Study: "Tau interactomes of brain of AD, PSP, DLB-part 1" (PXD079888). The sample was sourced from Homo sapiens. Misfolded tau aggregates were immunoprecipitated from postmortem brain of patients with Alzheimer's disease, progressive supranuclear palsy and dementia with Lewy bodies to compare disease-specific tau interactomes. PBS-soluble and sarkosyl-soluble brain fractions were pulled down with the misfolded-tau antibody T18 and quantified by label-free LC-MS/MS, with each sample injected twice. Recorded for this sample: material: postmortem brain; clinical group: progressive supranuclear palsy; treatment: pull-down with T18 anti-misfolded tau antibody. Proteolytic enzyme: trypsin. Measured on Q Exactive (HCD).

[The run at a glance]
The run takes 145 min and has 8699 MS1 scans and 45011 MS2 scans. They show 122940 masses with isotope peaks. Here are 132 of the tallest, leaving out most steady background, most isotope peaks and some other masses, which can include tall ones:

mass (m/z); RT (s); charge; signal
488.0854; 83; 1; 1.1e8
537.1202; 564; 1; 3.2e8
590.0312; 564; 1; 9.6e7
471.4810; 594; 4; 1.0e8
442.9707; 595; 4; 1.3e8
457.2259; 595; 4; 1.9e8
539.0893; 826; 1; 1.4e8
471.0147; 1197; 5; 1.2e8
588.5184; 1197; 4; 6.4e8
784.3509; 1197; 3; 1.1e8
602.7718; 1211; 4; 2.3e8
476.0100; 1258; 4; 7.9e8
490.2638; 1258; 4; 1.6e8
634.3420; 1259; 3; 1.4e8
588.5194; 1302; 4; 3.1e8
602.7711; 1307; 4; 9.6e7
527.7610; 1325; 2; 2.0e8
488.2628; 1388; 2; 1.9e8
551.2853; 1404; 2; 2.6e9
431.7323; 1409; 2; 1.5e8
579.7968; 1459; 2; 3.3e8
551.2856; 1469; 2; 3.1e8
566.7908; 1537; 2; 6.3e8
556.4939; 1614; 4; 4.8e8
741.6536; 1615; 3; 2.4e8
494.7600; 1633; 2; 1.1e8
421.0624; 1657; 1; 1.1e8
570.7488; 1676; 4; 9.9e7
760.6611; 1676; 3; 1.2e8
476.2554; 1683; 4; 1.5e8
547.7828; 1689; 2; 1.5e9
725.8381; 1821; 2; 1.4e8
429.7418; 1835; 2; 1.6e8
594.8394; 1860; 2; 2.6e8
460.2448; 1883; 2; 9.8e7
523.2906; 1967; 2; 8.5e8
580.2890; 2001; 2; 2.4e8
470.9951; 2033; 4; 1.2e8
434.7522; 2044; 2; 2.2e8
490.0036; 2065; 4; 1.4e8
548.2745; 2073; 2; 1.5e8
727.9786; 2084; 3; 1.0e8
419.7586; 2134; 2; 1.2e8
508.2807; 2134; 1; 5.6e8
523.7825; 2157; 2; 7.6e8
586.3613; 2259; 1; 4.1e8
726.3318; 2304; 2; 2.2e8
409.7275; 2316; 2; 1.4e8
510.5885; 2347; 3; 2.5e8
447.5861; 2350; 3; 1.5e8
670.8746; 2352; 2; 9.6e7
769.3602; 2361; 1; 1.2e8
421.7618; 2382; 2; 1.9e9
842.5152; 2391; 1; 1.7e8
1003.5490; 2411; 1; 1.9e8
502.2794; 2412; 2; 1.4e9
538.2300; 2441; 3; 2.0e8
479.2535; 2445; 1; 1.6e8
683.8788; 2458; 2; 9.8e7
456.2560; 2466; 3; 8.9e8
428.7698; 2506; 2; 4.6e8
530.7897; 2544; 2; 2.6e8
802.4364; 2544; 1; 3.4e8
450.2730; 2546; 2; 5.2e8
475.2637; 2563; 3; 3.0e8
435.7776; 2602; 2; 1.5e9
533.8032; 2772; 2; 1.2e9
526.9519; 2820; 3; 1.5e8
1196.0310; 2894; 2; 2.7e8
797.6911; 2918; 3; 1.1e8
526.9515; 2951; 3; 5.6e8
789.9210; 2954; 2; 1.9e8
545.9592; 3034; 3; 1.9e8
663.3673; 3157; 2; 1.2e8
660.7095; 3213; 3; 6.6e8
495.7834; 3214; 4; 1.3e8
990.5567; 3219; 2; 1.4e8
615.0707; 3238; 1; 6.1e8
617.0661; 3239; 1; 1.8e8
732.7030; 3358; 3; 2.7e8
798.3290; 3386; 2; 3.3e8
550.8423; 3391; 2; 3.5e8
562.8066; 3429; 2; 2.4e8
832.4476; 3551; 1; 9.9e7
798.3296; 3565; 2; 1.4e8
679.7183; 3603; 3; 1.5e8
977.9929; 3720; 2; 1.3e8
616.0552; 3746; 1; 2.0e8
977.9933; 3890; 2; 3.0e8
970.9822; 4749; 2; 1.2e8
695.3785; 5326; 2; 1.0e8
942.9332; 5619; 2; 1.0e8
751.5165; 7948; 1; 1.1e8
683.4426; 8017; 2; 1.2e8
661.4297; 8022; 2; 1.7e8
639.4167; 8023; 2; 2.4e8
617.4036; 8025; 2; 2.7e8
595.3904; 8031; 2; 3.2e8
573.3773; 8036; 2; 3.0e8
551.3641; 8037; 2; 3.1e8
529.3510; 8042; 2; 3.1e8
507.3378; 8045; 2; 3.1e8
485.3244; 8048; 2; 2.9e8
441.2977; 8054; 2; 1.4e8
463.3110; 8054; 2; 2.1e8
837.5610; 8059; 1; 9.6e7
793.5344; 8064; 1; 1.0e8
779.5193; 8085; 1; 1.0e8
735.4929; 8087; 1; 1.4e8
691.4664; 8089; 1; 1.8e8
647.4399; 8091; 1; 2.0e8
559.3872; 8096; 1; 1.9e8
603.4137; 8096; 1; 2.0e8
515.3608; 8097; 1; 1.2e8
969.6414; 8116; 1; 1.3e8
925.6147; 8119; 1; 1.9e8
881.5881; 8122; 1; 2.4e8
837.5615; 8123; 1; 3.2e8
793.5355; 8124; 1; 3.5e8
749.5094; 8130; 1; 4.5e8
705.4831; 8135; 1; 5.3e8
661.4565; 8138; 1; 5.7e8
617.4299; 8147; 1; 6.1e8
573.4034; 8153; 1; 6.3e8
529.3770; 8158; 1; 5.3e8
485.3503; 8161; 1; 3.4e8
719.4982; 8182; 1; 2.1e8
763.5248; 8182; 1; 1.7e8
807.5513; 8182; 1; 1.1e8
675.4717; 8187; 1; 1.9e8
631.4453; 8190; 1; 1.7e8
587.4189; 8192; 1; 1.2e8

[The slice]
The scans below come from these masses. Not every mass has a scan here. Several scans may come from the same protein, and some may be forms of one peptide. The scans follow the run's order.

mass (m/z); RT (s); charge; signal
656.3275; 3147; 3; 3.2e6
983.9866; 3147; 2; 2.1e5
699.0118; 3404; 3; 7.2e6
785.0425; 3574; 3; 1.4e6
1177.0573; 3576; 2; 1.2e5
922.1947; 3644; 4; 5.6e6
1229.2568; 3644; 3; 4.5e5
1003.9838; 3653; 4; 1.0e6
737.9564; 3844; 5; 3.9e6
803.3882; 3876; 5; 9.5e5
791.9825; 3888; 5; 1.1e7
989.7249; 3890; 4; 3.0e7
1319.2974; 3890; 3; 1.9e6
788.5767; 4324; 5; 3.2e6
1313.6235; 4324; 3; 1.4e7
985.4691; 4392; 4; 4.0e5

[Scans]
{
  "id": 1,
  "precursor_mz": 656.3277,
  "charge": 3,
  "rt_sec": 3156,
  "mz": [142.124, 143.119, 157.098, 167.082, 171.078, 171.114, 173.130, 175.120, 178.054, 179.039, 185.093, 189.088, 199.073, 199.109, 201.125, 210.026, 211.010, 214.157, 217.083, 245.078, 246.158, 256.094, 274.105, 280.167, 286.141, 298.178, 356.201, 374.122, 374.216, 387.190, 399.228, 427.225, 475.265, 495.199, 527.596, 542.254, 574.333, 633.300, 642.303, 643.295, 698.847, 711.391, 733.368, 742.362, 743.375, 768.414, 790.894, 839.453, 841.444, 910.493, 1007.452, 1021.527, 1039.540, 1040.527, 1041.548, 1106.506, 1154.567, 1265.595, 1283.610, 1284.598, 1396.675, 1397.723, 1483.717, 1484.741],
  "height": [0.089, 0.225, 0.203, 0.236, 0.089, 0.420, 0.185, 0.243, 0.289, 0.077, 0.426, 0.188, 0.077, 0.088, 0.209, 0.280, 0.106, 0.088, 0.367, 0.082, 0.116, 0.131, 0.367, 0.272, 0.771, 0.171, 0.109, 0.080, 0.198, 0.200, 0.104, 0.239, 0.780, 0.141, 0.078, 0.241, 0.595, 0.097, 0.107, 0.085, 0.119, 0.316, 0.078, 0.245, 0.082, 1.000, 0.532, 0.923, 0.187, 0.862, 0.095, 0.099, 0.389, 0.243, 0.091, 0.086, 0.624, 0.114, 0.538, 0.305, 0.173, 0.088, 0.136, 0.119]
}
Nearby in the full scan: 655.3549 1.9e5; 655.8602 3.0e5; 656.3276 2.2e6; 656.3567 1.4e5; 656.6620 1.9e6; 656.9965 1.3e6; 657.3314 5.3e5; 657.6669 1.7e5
Peptide matches:
1. IGDTPSLEDEAAGHVTQAR: firm, 99%
From: a variant or close relative of Microtubule-associated protein tau (MAPT, P10636)
Fragment matches: {"a2": 143.12, "int(PS-CO)": 157.10, "int(PS-H2O)": 167.08, "b2": 171.11, "int(SL-CO)": 173.13, "y1": 175.12, "int(PS)": 185.09, "int(DT-CO)": 189.09, "int(DT-H2O)": 199.07, "int(TP)": 199.11, "int(SL)": 201.13, "int(DT)": 217.08, "int(ED)": 245.08, "y2": 246.16, "int(GDT-H2O)": 256.09, "int(GDT)": 274.11, "int(PSL-H2O)": 280.17, "b3": 286.14, "int(PSL)": 298.18, "y6++": 356.20, "int(EDE)": 374.12, "y3": 374.22, "b4": 387.19, "int(TPSL)": 399.23, "y4": 475.27, "y5": 574.33, "y12-H2O++": 633.30, "y12++": 642.30, "y13++": 698.85, "y6": 711.39, "y14-H2O++": 733.37, "y14++": 742.36, "y7": 768.41, "y15++": 790.89, "y8": 839.45, "y9": 910.49, "y10-H2O": 1021.53, "y10": 1039.54, "y11": 1154.57, "y12-H2O": 1265.60, "y12": 1283.61, "y13": 1396.68, "y14": 1483.72}

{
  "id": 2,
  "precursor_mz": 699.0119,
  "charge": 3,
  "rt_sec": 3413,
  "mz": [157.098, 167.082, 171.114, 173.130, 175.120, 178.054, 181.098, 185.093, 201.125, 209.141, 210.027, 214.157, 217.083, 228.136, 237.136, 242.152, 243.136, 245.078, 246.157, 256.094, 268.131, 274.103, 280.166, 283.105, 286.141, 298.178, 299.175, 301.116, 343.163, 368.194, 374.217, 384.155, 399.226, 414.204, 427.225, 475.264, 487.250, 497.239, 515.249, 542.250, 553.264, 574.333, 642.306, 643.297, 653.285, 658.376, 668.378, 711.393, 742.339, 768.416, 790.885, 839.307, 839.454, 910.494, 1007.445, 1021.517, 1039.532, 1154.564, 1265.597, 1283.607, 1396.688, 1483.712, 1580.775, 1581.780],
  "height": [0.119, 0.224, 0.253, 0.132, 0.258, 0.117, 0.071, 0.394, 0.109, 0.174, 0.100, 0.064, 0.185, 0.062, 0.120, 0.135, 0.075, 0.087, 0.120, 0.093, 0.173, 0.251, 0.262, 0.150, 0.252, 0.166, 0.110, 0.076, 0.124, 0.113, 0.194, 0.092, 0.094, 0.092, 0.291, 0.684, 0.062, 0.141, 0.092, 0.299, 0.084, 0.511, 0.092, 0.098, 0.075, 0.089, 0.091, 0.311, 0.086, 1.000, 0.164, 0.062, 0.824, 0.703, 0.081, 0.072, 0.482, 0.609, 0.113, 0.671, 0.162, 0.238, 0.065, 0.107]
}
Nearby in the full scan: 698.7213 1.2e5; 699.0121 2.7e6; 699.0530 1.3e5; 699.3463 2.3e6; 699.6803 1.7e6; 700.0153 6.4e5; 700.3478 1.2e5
Relative to scan 1, this peptide measures about 128.05 Da heavier. The peaks in common include scan 1's y9, y10, y11, y12, y12++, y13, y14 and y15++. Shifted by that mass: that scan's b2 to 299.18 (b4 here), b3 to 414.20 (b5 here), b4 to 515.25 (b6 here).
Peptide matches:
1. AGIGDTPSLEDEAAGHVTQAR: firm, 99%
From: a variant or close relative of Microtubule-associated protein tau (MAPT, P10636)
Fragment matches: {"int(PS-CO)": 157.10, "int(PS-H2O)": 167.08, "int(GI)": 171.11, "int(SL-CO)": 173.13, "y1": 175.12, "int(PS)": 185.09, "int(SL)": 201.13, "int(HV-CO)": 209.14, "a3": 214.16, "int(DT)": 217.08, "int(GIG)": 228.14, "int(HV)": 237.14, "b3": 242.15, "int(LE)": 243.14, "int(ED)": 245.08, "y2": 246.16, "int(GDT-H2O)": 256.09, "int(GDT)": 274.10, "int(PSL-H2O)": 280.17, "int(IGD)": 286.14, "int(PSL)": 298.18, "b4": 299.18, "int(GIGD)": 343.16, "y3": 374.22, "int(TPSL)": 399.23, "b5": 414.20, "int(PSLE)": 427.23, "y4": 475.26, "a6": 487.25, "b6-H2O": 497.24, "b6": 515.25, "int(PSLED)": 542.25, "y5": 574.33, "y12++": 642.31, "y6": 711.39, "y7": 768.42, "y15++": 790.89, "y8": 839.45, "y9": 910.49, "y10-H2O": 1021.52, "y10": 1039.53, "y11": 1154.56, "y12-H2O": 1265.60, "y12": 1283.61, "y13": 1396.69, "y14": 1483.71, "y15": 1580.78, "y15 M+1": 1581.78}

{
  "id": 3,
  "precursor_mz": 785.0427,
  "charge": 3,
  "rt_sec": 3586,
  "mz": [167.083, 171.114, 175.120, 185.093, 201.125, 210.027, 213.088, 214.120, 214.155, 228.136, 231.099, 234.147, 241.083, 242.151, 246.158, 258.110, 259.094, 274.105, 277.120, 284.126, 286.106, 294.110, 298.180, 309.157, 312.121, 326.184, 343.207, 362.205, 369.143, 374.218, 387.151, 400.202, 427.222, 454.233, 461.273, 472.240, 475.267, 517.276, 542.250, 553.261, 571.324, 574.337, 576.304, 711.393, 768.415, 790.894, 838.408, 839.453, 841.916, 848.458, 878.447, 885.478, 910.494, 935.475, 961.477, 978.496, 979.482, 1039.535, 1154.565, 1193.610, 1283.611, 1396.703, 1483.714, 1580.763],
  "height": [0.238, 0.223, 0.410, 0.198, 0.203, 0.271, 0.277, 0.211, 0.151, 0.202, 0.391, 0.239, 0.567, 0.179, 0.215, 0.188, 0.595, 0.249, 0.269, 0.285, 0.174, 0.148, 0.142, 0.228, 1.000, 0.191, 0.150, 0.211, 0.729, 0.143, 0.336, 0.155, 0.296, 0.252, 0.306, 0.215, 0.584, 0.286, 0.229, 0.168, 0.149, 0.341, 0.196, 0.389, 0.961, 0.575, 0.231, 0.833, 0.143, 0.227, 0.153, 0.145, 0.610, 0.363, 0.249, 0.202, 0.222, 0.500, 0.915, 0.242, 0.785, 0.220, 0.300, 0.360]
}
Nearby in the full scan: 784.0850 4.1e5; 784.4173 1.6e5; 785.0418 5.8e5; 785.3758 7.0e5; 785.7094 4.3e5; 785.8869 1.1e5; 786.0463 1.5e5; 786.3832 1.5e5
Compared with scan 2, the neutral mass is about 258.09 Da heavier. The peaks in common include scan 2's y9, y10, y11, y12, y13, y14, y15 and y15++.
Peptide matches:
1. EEAGIGDTPSLEDEAAGHVTQAR: firm, 99%
From: a variant or close relative of Microtubule-associated protein tau (MAPT, P10636)
Fragment matches: {"int(PS-H2O)": 167.08, "int(GI)": 171.11, "y1": 175.12, "int(PS)": 185.09, "int(SL)": 201.13, "int(GIG)": 228.14, "a2": 231.10, "b2-H2O": 241.08, "int(AGI)": 242.15, "y2": 246.16, "int(EAG)": 258.11, "b2": 259.09, "int(GDT)": 274.11, "int(PSL)": 298.18, "b3-H2O": 312.12, "b4-H2O": 369.14, "y3": 374.22, "b4": 387.15, "int(PSLE)": 427.22, "y4": 475.27, "int(PSLED)": 542.25, "y5": 574.34, "y6": 711.39, "y7": 768.42, "y15++": 790.89, "y8": 839.45, "y9": 910.49, "y10": 1039.54, "y11": 1154.57, "y12": 1283.61, "y13": 1396.70, "y14": 1483.71, "y15": 1580.76}

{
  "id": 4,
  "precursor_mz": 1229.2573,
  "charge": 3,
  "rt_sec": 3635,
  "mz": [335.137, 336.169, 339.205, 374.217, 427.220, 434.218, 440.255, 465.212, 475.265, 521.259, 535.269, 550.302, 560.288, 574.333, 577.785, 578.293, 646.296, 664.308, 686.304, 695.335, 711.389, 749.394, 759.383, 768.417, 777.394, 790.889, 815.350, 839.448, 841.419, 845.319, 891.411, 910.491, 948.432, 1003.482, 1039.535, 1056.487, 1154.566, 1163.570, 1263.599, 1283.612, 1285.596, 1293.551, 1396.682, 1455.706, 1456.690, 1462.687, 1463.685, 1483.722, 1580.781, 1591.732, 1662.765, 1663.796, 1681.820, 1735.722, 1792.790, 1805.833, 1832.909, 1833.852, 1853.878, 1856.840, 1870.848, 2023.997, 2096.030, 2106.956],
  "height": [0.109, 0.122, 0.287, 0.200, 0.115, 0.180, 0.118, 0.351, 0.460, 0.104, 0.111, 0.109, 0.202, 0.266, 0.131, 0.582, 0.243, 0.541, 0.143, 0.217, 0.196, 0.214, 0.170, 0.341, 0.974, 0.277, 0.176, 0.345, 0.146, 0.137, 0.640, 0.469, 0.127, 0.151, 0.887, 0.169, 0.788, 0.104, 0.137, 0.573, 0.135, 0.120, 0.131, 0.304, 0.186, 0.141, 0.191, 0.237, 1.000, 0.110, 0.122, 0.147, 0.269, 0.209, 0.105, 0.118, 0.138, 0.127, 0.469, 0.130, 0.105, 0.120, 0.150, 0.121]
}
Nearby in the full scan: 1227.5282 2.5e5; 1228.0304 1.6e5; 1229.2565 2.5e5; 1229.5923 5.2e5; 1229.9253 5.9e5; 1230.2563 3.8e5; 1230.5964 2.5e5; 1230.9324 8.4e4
Against scan 3, the neutral mass is about 1332.64 Da heavier. Shared peaks include scan 3's y9, y10, y11, y12, y13, y14, y15 and y15++. Moved by the same mass: that scan's b2 to 1591.73 (b15 here).
Peptide matches:
1. AQPHTEIPEGTTAEEAGIGDTPSLEDEAAGHVTQAR: firm, 99%
From: a variant or close relative of Microtubule-associated protein tau (MAPT, P10636)
Fragment matches: {"int(PHT)": 336.17, "y3": 374.22, "int(PSLE)": 427.22, "b4": 434.22, "int(PHTE)": 465.21, "y4": 475.27, "b5": 535.27, "y5": 574.33, "y11++": 577.79, "int(PHTEI)": 578.29, "b6-H2O": 646.30, "b6": 664.31, "y6": 711.39, "a7": 749.39, "b7-H2O": 759.38, "y7": 768.42, "b7": 777.39, "y15++": 790.89, "y8": 839.45, "y16++": 841.42, "y9": 910.49, "b9": 1003.48, "y10": 1039.54, "y11": 1154.57, "y12": 1283.61, "y13": 1396.68, "b14": 1462.69, "b14 M+1": 1463.69, "y14": 1483.72, "y15": 1580.78, "b15": 1591.73, "b16": 1662.77, "y16-H2O": 1663.80, "y16": 1681.82, "y18": 1853.88, "y20": 2024.00}

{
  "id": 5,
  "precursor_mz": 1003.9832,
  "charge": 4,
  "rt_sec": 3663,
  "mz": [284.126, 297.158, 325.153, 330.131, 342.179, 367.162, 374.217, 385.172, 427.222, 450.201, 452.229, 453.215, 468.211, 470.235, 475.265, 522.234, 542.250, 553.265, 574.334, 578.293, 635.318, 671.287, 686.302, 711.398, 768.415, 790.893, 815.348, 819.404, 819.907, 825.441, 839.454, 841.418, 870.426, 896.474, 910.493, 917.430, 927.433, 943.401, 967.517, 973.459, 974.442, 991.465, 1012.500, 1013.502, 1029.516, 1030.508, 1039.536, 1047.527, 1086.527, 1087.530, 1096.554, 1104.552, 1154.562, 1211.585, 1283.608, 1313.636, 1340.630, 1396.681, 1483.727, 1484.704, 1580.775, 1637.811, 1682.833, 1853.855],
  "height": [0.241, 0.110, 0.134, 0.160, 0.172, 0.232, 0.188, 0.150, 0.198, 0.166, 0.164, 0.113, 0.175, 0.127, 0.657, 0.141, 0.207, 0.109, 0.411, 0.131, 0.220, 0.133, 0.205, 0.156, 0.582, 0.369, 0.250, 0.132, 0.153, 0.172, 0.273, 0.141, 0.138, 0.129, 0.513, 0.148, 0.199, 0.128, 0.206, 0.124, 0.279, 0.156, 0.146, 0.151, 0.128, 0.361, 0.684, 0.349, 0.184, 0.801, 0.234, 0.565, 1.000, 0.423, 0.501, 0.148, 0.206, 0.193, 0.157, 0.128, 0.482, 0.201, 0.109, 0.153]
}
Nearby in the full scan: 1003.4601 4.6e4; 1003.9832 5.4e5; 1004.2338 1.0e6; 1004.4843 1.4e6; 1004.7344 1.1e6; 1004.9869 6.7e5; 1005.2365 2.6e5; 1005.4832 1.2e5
Against scan 4, this peptide measures about 327.15 Da heavier. Shared peaks include scan 4's y10, y11, y12, y13, y14, y15, y15++ and y16++. Shifted by that mass: scan 4's b6 to 991.47 (b9 here), b7 to 1104.55 (b10 here).
Peptide matches:
1. QAAAQPH(+57.02)TEIPEGTTAEEAGIGDTPSLEDEAAGHVTQAR: tentative, 50%
2. QAAAQPHTE(+57.02)IPEGTTAEEAGIGDTPSLEDEAAGHVTQAR: speculative, 20%
Too few site-determining ions to place the modification firmly.
From: a variant or close relative of Microtubule-associated protein tau (MAPT, P10636), if the peptide is right
Fragment matches (first sequence): {"int(PEG)": 284.13, "int(AQP)": 297.16, "b4-NH3": 325.15, "int(AEE)": 330.13, "b4": 342.18, "y3": 374.22, "int(PEGT)": 385.17, "int(PSLE)": 427.22, "b5-H2O": 452.23, "b5-NH3": 453.22, "b5": 470.24, "y4": 475.27, "int(PH(+57.02)TE)": 522.23, "int(PSLED)": 542.25, "y5": 574.33, "int(PH(+57.02)TEI)": 635.32, "y6": 711.40, "y7": 768.42, "y15++": 790.89, "y8": 839.45, "y16++": 841.42, "y9": 910.49, "y18++": 927.43, "b9-H2O": 973.46, "b9-NH3": 974.44, "b9": 991.47, "y20++": 1012.50, "y10": 1039.54, "b10-NH3": 1087.53, "b10": 1104.55, "y11": 1154.56, "y12": 1283.61, "y26++": 1313.64, "y13": 1396.68, "y14": 1483.73, "y15": 1580.78}

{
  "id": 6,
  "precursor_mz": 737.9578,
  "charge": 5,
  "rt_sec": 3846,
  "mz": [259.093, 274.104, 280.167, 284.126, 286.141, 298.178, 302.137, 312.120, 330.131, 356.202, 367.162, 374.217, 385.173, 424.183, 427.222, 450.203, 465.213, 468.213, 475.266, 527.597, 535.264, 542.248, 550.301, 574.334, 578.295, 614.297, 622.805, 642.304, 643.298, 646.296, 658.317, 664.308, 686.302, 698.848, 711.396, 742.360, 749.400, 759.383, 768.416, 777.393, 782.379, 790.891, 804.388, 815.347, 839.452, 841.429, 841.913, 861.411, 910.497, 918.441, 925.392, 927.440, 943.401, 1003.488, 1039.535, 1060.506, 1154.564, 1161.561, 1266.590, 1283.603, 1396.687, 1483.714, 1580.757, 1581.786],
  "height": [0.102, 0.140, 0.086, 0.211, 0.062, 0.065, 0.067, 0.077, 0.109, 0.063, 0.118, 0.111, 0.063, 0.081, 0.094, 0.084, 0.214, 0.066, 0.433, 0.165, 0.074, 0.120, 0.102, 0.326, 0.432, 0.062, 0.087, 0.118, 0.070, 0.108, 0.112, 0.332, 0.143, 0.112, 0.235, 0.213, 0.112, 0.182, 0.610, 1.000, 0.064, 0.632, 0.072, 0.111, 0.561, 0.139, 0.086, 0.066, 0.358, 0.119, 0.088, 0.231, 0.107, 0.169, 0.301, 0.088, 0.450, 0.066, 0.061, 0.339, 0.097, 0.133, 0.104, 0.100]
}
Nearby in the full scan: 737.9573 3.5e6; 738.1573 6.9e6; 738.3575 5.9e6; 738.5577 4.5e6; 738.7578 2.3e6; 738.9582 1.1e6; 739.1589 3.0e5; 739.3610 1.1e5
Same neutral mass as scan 4, in a different charge state, but 4 min later. Recurring here: scan 4's y9, y10, y11, y12, y13, y14, y15 and y15++.
Peptide matches:
1. AQPHTEIPEGTTAEEAGIGDTPSLEDEAAGHVTQAR: firm, 99%
From: a variant or close relative of Microtubule-associated protein tau (MAPT, P10636)
Fragment matches: {"int(EE)": 259.09, "int(GDT)": 274.10, "int(PSL-H2O)": 280.17, "int(PEG)": 284.13, "int(IGD)": 286.14, "int(PSL)": 298.18, "int(TAE)": 302.14, "int(AEE-H2O)": 312.12, "int(AEE)": 330.13, "y6++": 356.20, "y3": 374.22, "int(PEGT)": 385.17, "int(PSLE)": 427.22, "int(PHTE)": 465.21, "y4": 475.27, "y15+++": 527.60, "b5": 535.26, "int(PSLED)": 542.25, "y5": 574.33, "int(PHTEI)": 578.30, "b12-H2O++": 622.81, "y12++": 642.30, "b6-H2O": 646.30, "b13-H2O++": 658.32, "b6": 664.31, "y13++": 698.85, "y6": 711.40, "y14++": 742.36, "a7": 749.40, "b7-H2O": 759.38, "y7": 768.42, "b7": 777.39, "y15-NH3++": 782.38, "y15++": 790.89, "y8": 839.45, "y9": 910.50, "y18-H2O++": 918.44, "y18++": 927.44, "b9": 1003.49, "y10": 1039.54, "b10": 1060.51, "y11": 1154.56, "b11": 1161.56, "b25++": 1266.59, "y12": 1283.60, "y13": 1396.69, "y14": 1483.71, "y15": 1580.76}

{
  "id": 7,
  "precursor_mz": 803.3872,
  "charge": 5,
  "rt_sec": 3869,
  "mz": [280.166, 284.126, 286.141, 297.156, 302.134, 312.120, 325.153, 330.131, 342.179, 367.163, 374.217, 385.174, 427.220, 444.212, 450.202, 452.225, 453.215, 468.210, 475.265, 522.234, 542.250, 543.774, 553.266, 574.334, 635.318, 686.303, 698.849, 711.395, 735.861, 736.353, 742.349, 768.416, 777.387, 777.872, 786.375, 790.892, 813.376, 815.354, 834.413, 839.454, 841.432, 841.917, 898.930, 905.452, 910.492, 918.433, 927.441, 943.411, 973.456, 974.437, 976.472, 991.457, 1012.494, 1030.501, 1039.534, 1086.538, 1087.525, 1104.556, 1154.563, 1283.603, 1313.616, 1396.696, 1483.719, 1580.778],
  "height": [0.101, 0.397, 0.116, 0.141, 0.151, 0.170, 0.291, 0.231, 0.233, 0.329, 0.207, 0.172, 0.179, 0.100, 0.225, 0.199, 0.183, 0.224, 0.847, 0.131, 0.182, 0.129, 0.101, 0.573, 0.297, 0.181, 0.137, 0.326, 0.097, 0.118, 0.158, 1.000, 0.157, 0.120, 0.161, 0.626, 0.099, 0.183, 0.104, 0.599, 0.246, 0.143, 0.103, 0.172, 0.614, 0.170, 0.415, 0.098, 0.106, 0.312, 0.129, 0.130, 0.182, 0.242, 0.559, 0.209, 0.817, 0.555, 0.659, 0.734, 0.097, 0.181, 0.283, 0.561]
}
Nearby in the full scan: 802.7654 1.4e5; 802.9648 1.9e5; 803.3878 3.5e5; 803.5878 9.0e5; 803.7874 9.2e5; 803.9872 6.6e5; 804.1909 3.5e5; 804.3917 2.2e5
Compared with scan 6, this peptide measures about 327.15 Da heavier. The peaks in common include scan 6's y11, y12, y13, y13++, y14, y15, y15++ and y18++. Moved by the same mass: that scan's b6 to 991.46 (b9 here), b7 to 1104.56 (b10 here).
Peptide matches:
1. QAAAQPH(+57.02)TEIPEGTTAEEAGIGDTPSLEDEAAGHVTQAR: tentative, 50%
2. QAAAQPHTE(+57.02)IPEGTTAEEAGIGDTPSLEDEAAGHVTQAR: speculative, 20%
Too few site-determining ions to place the modification firmly.
From: a variant or close relative of Microtubule-associated protein tau (MAPT, P10636), if the peptide is right
Fragment matches (first sequence): {"int(PEG)": 284.13, "int(IGD)": 286.14, "int(AQP)": 297.16, "int(AEE-H2O)": 312.12, "b4-NH3": 325.15, "int(AEE)": 330.13, "b4": 342.18, "y3": 374.22, "int(PEGT)": 385.17, "int(PSLE)": 427.22, "b5-H2O": 452.23, "b5-NH3": 453.22, "y4": 475.27, "int(PH(+57.02)TE)": 522.23, "int(PSLED)": 542.25, "b10-H2O++": 543.77, "y5": 574.33, "int(PH(+57.02)TEI)": 635.32, "y13++": 698.85, "y6": 711.40, "b14-H2O++": 735.86, "b14-NH3++": 736.35, "y7": 768.42, "b15-H2O++": 786.38, "y15++": 790.89, "y8": 839.45, "y17++": 898.93, "y9": 910.49, "y18-H2O++": 918.43, "y18++": 927.44, "b9-H2O": 973.46, "b9-NH3": 974.44, "b9": 991.46, "y20++": 1012.49, "y10": 1039.53, "b10-H2O": 1086.54, "b10-NH3": 1087.53, "b10": 1104.56, "y11": 1154.56, "y12": 1283.60, "y26++": 1313.62, "y13": 1396.70, "y14": 1483.72, "y15": 1580.78}

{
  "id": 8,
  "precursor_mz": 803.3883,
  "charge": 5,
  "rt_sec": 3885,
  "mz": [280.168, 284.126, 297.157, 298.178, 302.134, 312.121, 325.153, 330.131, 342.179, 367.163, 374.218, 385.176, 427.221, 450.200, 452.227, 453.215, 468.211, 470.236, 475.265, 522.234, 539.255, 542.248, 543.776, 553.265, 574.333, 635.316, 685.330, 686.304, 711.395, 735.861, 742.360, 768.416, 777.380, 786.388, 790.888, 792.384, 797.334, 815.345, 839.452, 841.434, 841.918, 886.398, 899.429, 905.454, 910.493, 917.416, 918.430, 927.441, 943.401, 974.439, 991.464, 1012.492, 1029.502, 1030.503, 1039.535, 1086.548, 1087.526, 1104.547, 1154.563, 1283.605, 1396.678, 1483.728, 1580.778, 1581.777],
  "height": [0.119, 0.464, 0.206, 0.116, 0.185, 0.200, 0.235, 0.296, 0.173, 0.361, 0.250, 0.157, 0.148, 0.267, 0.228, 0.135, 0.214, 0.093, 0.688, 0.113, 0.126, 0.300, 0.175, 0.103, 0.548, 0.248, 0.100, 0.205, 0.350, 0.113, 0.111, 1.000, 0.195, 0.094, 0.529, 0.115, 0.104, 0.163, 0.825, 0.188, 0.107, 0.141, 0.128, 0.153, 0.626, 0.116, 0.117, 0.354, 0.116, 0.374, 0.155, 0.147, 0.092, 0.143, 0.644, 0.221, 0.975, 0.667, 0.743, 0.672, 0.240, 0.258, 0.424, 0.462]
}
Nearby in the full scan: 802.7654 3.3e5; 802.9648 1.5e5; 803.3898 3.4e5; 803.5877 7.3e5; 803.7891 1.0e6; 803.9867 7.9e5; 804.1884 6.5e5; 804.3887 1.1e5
Compared with scan 6, the neutral mass is about 327.15 Da heavier. Shared peaks include scan 6's y11, y12, y13, y14, y14++, y15, y15++ and y18++. Shifted by that mass: that scan's b6 to 991.46 (b9 here), b7 to 1104.55 (b10 here).
Peptide matches:
1. QAAAQPH(+57.02)TEIPEGTTAEEAGIGDTPSLEDEAAGHVTQAR: tentative, 50%
2. QAAAQPHTE(+57.02)IPEGTTAEEAGIGDTPSLEDEAAGHVTQAR: speculative, 20%
Too few site-determining ions to place the modification firmly.
From: a variant or close relative of Microtubule-associated protein tau (MAPT, P10636), if the peptide is right
Fragment matches (first sequence): {"int(PSL-H2O)": 280.17, "int(PEG)": 284.13, "int(AQP)": 297.16, "int(PSL)": 298.18, "int(TAE)": 302.13, "int(AEE-H2O)": 312.12, "b4-NH3": 325.15, "int(AEE)": 330.13, "b4": 342.18, "y3": 374.22, "int(PEGT)": 385.18, "int(PSLE)": 427.22, "b5-H2O": 452.23, "b5-NH3": 453.22, "b5": 470.24, "y4": 475.27, "int(PH(+57.02)TE)": 522.23, "int(PSLED)": 542.25, "b10-H2O++": 543.78, "y5": 574.33, "int(PH(+57.02)TEI)": 635.32, "b13-H2O++": 685.33, "y6": 711.40, "b14-H2O++": 735.86, "y14++": 742.36, "y7": 768.42, "b15-H2O++": 786.39, "y15++": 790.89, "y8": 839.45, "y9": 910.49, "y18-H2O++": 918.43, "y18++": 927.44, "b9-NH3": 974.44, "b9": 991.46, "y20++": 1012.49, "y10": 1039.54, "b10-H2O": 1086.55, "b10-NH3": 1087.53, "b10": 1104.55, "y11": 1154.56, "y12": 1283.61, "y13": 1396.68, "y14": 1483.73, "y15": 1580.78, "y15 M+1": 1581.78}

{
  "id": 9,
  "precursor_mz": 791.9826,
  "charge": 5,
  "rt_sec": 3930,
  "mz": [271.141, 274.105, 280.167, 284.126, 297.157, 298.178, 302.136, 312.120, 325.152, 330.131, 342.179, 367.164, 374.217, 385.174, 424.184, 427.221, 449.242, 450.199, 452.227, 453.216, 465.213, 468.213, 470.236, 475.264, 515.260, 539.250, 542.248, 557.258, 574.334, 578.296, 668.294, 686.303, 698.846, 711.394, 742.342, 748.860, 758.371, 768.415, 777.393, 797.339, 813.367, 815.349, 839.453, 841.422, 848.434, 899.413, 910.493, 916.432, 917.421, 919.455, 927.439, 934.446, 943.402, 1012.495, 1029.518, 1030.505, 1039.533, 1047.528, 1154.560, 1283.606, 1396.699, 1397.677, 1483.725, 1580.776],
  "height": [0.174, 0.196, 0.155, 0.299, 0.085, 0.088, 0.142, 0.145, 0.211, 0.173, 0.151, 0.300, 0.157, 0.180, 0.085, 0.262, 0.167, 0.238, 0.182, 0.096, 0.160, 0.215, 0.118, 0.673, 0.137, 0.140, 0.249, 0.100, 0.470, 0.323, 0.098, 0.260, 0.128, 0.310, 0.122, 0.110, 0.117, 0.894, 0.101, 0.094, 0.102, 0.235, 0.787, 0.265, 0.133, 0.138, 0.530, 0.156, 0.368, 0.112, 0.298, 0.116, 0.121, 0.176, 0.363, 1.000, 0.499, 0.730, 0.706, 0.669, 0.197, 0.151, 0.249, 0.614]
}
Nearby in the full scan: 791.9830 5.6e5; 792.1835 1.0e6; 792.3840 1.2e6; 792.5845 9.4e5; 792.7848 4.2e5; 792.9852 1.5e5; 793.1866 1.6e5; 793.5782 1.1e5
Against scan 6, the neutral mass is about 270.12 Da heavier. The peaks in common include that scan's y10, y11, y12, y13, y13++, y14, y15 and y18++. Moved by the same mass: scan 6's b6 to 934.45 (b9 here), b7 to 1047.53 (b10 here).
Peptide matches:
1. QAAAQPHTEIPEGTTAEEAGIGDTPSLEDEAAGHVTQAR: firm, 99%
From: a variant or close relative of Microtubule-associated protein tau (MAPT, P10636)
Fragment matches: {"b3": 271.14, "int(GDT)": 274.11, "int(PSL-H2O)": 280.17, "int(PEG)": 284.13, "int(AQP)": 297.16, "int(PSL)": 298.18, "int(TAE)": 302.14, "int(AEE-H2O)": 312.12, "b4-NH3": 325.15, "int(AEE)": 330.13, "b4": 342.18, "y3": 374.22, "int(PEGT)": 385.17, "int(PSLE)": 427.22, "b5-H2O": 452.23, "b5-NH3": 453.22, "int(PHTE)": 465.21, "b5": 470.24, "y4": 475.26, "b10-H2O++": 515.26, "int(PSLED)": 542.25, "int(PEGTTA)": 557.26, "y5": 574.33, "int(PHTEI)": 578.30, "y13++": 698.85, "y6": 711.39, "y7": 768.42, "y8": 839.45, "y16++": 841.42, "y9": 910.49, "b9-H2O": 916.43, "b9-NH3": 917.42, "y18++": 927.44, "b9": 934.45, "y20++": 1012.50, "b10-H2O": 1029.52, "b10-NH3": 1030.51, "y10": 1039.53, "b10": 1047.53, "y11": 1154.56, "y12": 1283.61, "y13": 1396.70, "y14": 1483.73, "y15": 1580.78}

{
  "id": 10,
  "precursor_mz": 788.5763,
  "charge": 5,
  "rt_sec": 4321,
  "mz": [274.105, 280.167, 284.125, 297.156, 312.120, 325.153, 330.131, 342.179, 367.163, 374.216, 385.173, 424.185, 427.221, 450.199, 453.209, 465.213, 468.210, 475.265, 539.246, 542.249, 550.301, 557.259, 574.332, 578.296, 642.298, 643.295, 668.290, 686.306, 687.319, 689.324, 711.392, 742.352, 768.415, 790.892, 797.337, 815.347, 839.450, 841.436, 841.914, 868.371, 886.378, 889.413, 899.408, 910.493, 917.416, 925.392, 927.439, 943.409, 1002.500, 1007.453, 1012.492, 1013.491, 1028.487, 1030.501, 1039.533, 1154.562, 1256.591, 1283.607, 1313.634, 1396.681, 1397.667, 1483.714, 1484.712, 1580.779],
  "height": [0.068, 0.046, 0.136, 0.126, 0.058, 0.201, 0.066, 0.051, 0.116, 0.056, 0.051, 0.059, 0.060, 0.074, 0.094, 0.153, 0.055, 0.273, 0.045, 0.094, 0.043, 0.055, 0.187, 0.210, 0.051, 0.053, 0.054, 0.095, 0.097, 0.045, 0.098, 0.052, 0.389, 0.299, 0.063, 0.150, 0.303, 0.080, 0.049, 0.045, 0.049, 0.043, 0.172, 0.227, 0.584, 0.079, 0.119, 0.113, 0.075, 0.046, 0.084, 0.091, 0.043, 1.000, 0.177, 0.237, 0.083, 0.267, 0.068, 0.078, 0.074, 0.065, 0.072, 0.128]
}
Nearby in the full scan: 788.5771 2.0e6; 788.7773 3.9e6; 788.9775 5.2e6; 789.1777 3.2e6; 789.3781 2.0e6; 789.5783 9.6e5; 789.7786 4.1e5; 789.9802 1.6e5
Compared with scan 9, the neutral mass is about 17.03 Da lighter. The peaks in common include that scan's y10, y11, y12, y13, y14, y15, y18++ and y20++. Moved by the same mass: that scan's b4 to 325.15, b5 to 453.21, b9 to 917.42, b10 to 1030.50.
Peptide matches:
1. (-17.03)-QAAAQPHTEIPEGTTAEEAGIGDTPSLEDEAAGHVTQAR: firm, 99%
From: a variant or close relative of Microtubule-associated protein tau (MAPT, P10636)
Fragment matches: {"int(GDT)": 274.11, "int(PEG)": 284.13, "a4": 297.16, "int(AEE-H2O)": 312.12, "b4": 325.15, "int(AEE)": 330.13, "int(AAAQ)": 342.18, "y3": 374.22, "int(PEGT)": 385.17, "int(PSLE)": 427.22, "b9-H2O++": 450.20, "b5": 453.21, "int(PHTE)": 465.21, "y4": 475.27, "int(PSLED)": 542.25, "int(PEGTTA)": 557.26, "y5": 574.33, "int(PHTEI)": 578.30, "y12++": 642.30, "b7": 687.32, "y6": 711.39, "y14++": 742.35, "y7": 768.42, "y15++": 790.89, "y8": 839.45, "b9-H2O": 899.41, "y9": 910.49, "b9": 917.42, "y18++": 927.44, "a10": 1002.50, "y20++": 1012.49, "b10": 1030.50, "y10": 1039.53, "y11": 1154.56, "b12": 1256.59, "y12": 1283.61, "b13": 1313.63, "y13": 1396.68, "y28-H2O++": 1397.67, "y14": 1483.71, "y14 M+1": 1484.71, "y15": 1580.78}

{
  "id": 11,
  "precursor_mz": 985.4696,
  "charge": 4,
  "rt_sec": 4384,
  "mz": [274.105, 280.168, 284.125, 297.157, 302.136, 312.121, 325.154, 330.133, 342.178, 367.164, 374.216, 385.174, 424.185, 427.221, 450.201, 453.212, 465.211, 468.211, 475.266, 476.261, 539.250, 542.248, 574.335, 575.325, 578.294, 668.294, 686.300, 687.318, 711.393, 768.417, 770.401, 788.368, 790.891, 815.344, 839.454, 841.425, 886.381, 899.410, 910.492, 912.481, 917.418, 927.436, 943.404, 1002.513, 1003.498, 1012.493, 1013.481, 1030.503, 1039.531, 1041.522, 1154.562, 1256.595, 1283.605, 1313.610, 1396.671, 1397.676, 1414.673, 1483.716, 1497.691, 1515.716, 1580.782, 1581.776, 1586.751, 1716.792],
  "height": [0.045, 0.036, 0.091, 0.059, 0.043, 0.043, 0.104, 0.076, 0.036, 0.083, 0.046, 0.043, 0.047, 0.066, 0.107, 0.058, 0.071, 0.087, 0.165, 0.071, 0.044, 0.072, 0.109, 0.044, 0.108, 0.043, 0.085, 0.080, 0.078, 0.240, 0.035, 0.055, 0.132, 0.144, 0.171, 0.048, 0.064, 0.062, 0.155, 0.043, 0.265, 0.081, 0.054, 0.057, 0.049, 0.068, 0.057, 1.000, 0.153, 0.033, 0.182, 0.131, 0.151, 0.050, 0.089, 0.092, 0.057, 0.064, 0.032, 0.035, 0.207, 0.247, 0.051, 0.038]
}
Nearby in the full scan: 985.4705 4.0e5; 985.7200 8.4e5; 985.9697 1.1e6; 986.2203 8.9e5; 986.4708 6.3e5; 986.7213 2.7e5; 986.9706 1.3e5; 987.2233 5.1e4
The same neutral mass as scan 10, at another charge. Recurring here: scan 10's y10, y11, y12, y14, y15, y15++, y18++ and y20++.
Peptide matches:
1. (-17.03)-QAAAQPHTEIPEGTTAEEAGIGDTPSLEDEAAGHVTQAR: firm, 99%
From: a variant or close relative of Microtubule-associated protein tau (MAPT, P10636)
Fragment matches: {"int(GDT)": 274.11, "int(PEG)": 284.13, "a4": 297.16, "int(TAE)": 302.14, "int(AEE-H2O)": 312.12, "b4": 325.15, "int(AEE)": 330.13, "int(AAAQ)": 342.18, "y3": 374.22, "int(PEGT)": 385.17, "int(PSLE)": 427.22, "b9-H2O++": 450.20, "b5": 453.21, "int(PHTE)": 465.21, "y4": 475.27, "int(PSLED)": 542.25, "y5": 574.34, "int(PHTEI)": 578.29, "b7": 687.32, "y6": 711.39, "y7": 768.42, "b8": 788.37, "y15++": 790.89, "y8": 839.45, "y16++": 841.43, "b9-H2O": 899.41, "y9": 910.49, "b9": 917.42, "y18++": 927.44, "a10": 1002.51, "y20-H2O++": 1003.50, "y20++": 1012.49, "b10-NH3": 1013.48, "b10": 1030.50, "y10": 1039.53, "y11": 1154.56, "b12": 1256.60, "y12": 1283.61, "b13": 1313.61, "b14": 1414.67, "y14": 1483.72, "b15-H2O": 1497.69, "b15": 1515.72, "y15": 1580.78, "y15 M+1": 1581.78, "b16": 1586.75}

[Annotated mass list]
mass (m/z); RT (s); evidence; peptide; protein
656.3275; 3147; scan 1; IGDTPSLEDEAAGHVTQAR; a variant or close relative of MAPT
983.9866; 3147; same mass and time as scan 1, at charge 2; IGDTPSLEDEAAGHVTQAR; a variant or close relative of MAPT
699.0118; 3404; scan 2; AGIGDTPSLEDEAAGHVTQAR; a variant or close relative of MAPT
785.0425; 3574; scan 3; EEAGIGDTPSLEDEAAGHVTQAR; a variant or close relative of MAPT
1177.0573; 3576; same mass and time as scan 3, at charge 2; EEAGIGDTPSLEDEAAGHVTQAR; a variant or close relative of MAPT
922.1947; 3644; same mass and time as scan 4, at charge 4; AQPHTEIPEGTTAEEAGIGDTPSLEDEAAGHVTQAR; a variant or close relative of MAPT
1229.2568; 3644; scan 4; AQPHTEIPEGTTAEEAGIGDTPSLEDEAAGHVTQAR; a variant or close relative of MAPT
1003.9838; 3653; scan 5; QAAAQPH(+57.02)TEIPEGTTAEEAGIGDTPSLEDEAAGHVTQAR (uncertain); a variant or close relative of MAPT, if the peptide is right
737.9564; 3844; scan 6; AQPHTEIPEGTTAEEAGIGDTPSLEDEAAGHVTQAR; a variant or close relative of MAPT
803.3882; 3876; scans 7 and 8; QAAAQPH(+57.02)TEIPEGTTAEEAGIGDTPSLEDEAAGHVTQAR (uncertain); a variant or close relative of MAPT, if the peptide is right
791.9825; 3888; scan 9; QAAAQPHTEIPEGTTAEEAGIGDTPSLEDEAAGHVTQAR; a variant or close relative of MAPT
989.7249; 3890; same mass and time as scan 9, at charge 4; QAAAQPHTEIPEGTTAEEAGIGDTPSLEDEAAGHVTQAR; a variant or close relative of MAPT
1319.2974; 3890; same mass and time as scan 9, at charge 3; QAAAQPHTEIPEGTTAEEAGIGDTPSLEDEAAGHVTQAR; a variant or close relative of MAPT
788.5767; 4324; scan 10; (-17.03)-QAAAQPHTEIPEGTTAEEAGIGDTPSLEDEAAGHVTQAR; a variant or close relative of MAPT
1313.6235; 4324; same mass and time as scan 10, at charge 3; (-17.03)-QAAAQPHTEIPEGTTAEEAGIGDTPSLEDEAAGHVTQAR; a variant or close relative of MAPT
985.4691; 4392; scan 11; (-17.03)-QAAAQPHTEIPEGTTAEEAGIGDTPSLEDEAAGHVTQAR; a variant or close relative of MAPT

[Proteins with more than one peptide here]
- Scans 1, 2, 3, 4, 6, 9, 10 and 11: 5 peptides of Microtubule-associated protein tau (MAPT, P10636) or of its close relatives. Scans 5, 7 and 8 may belong here too.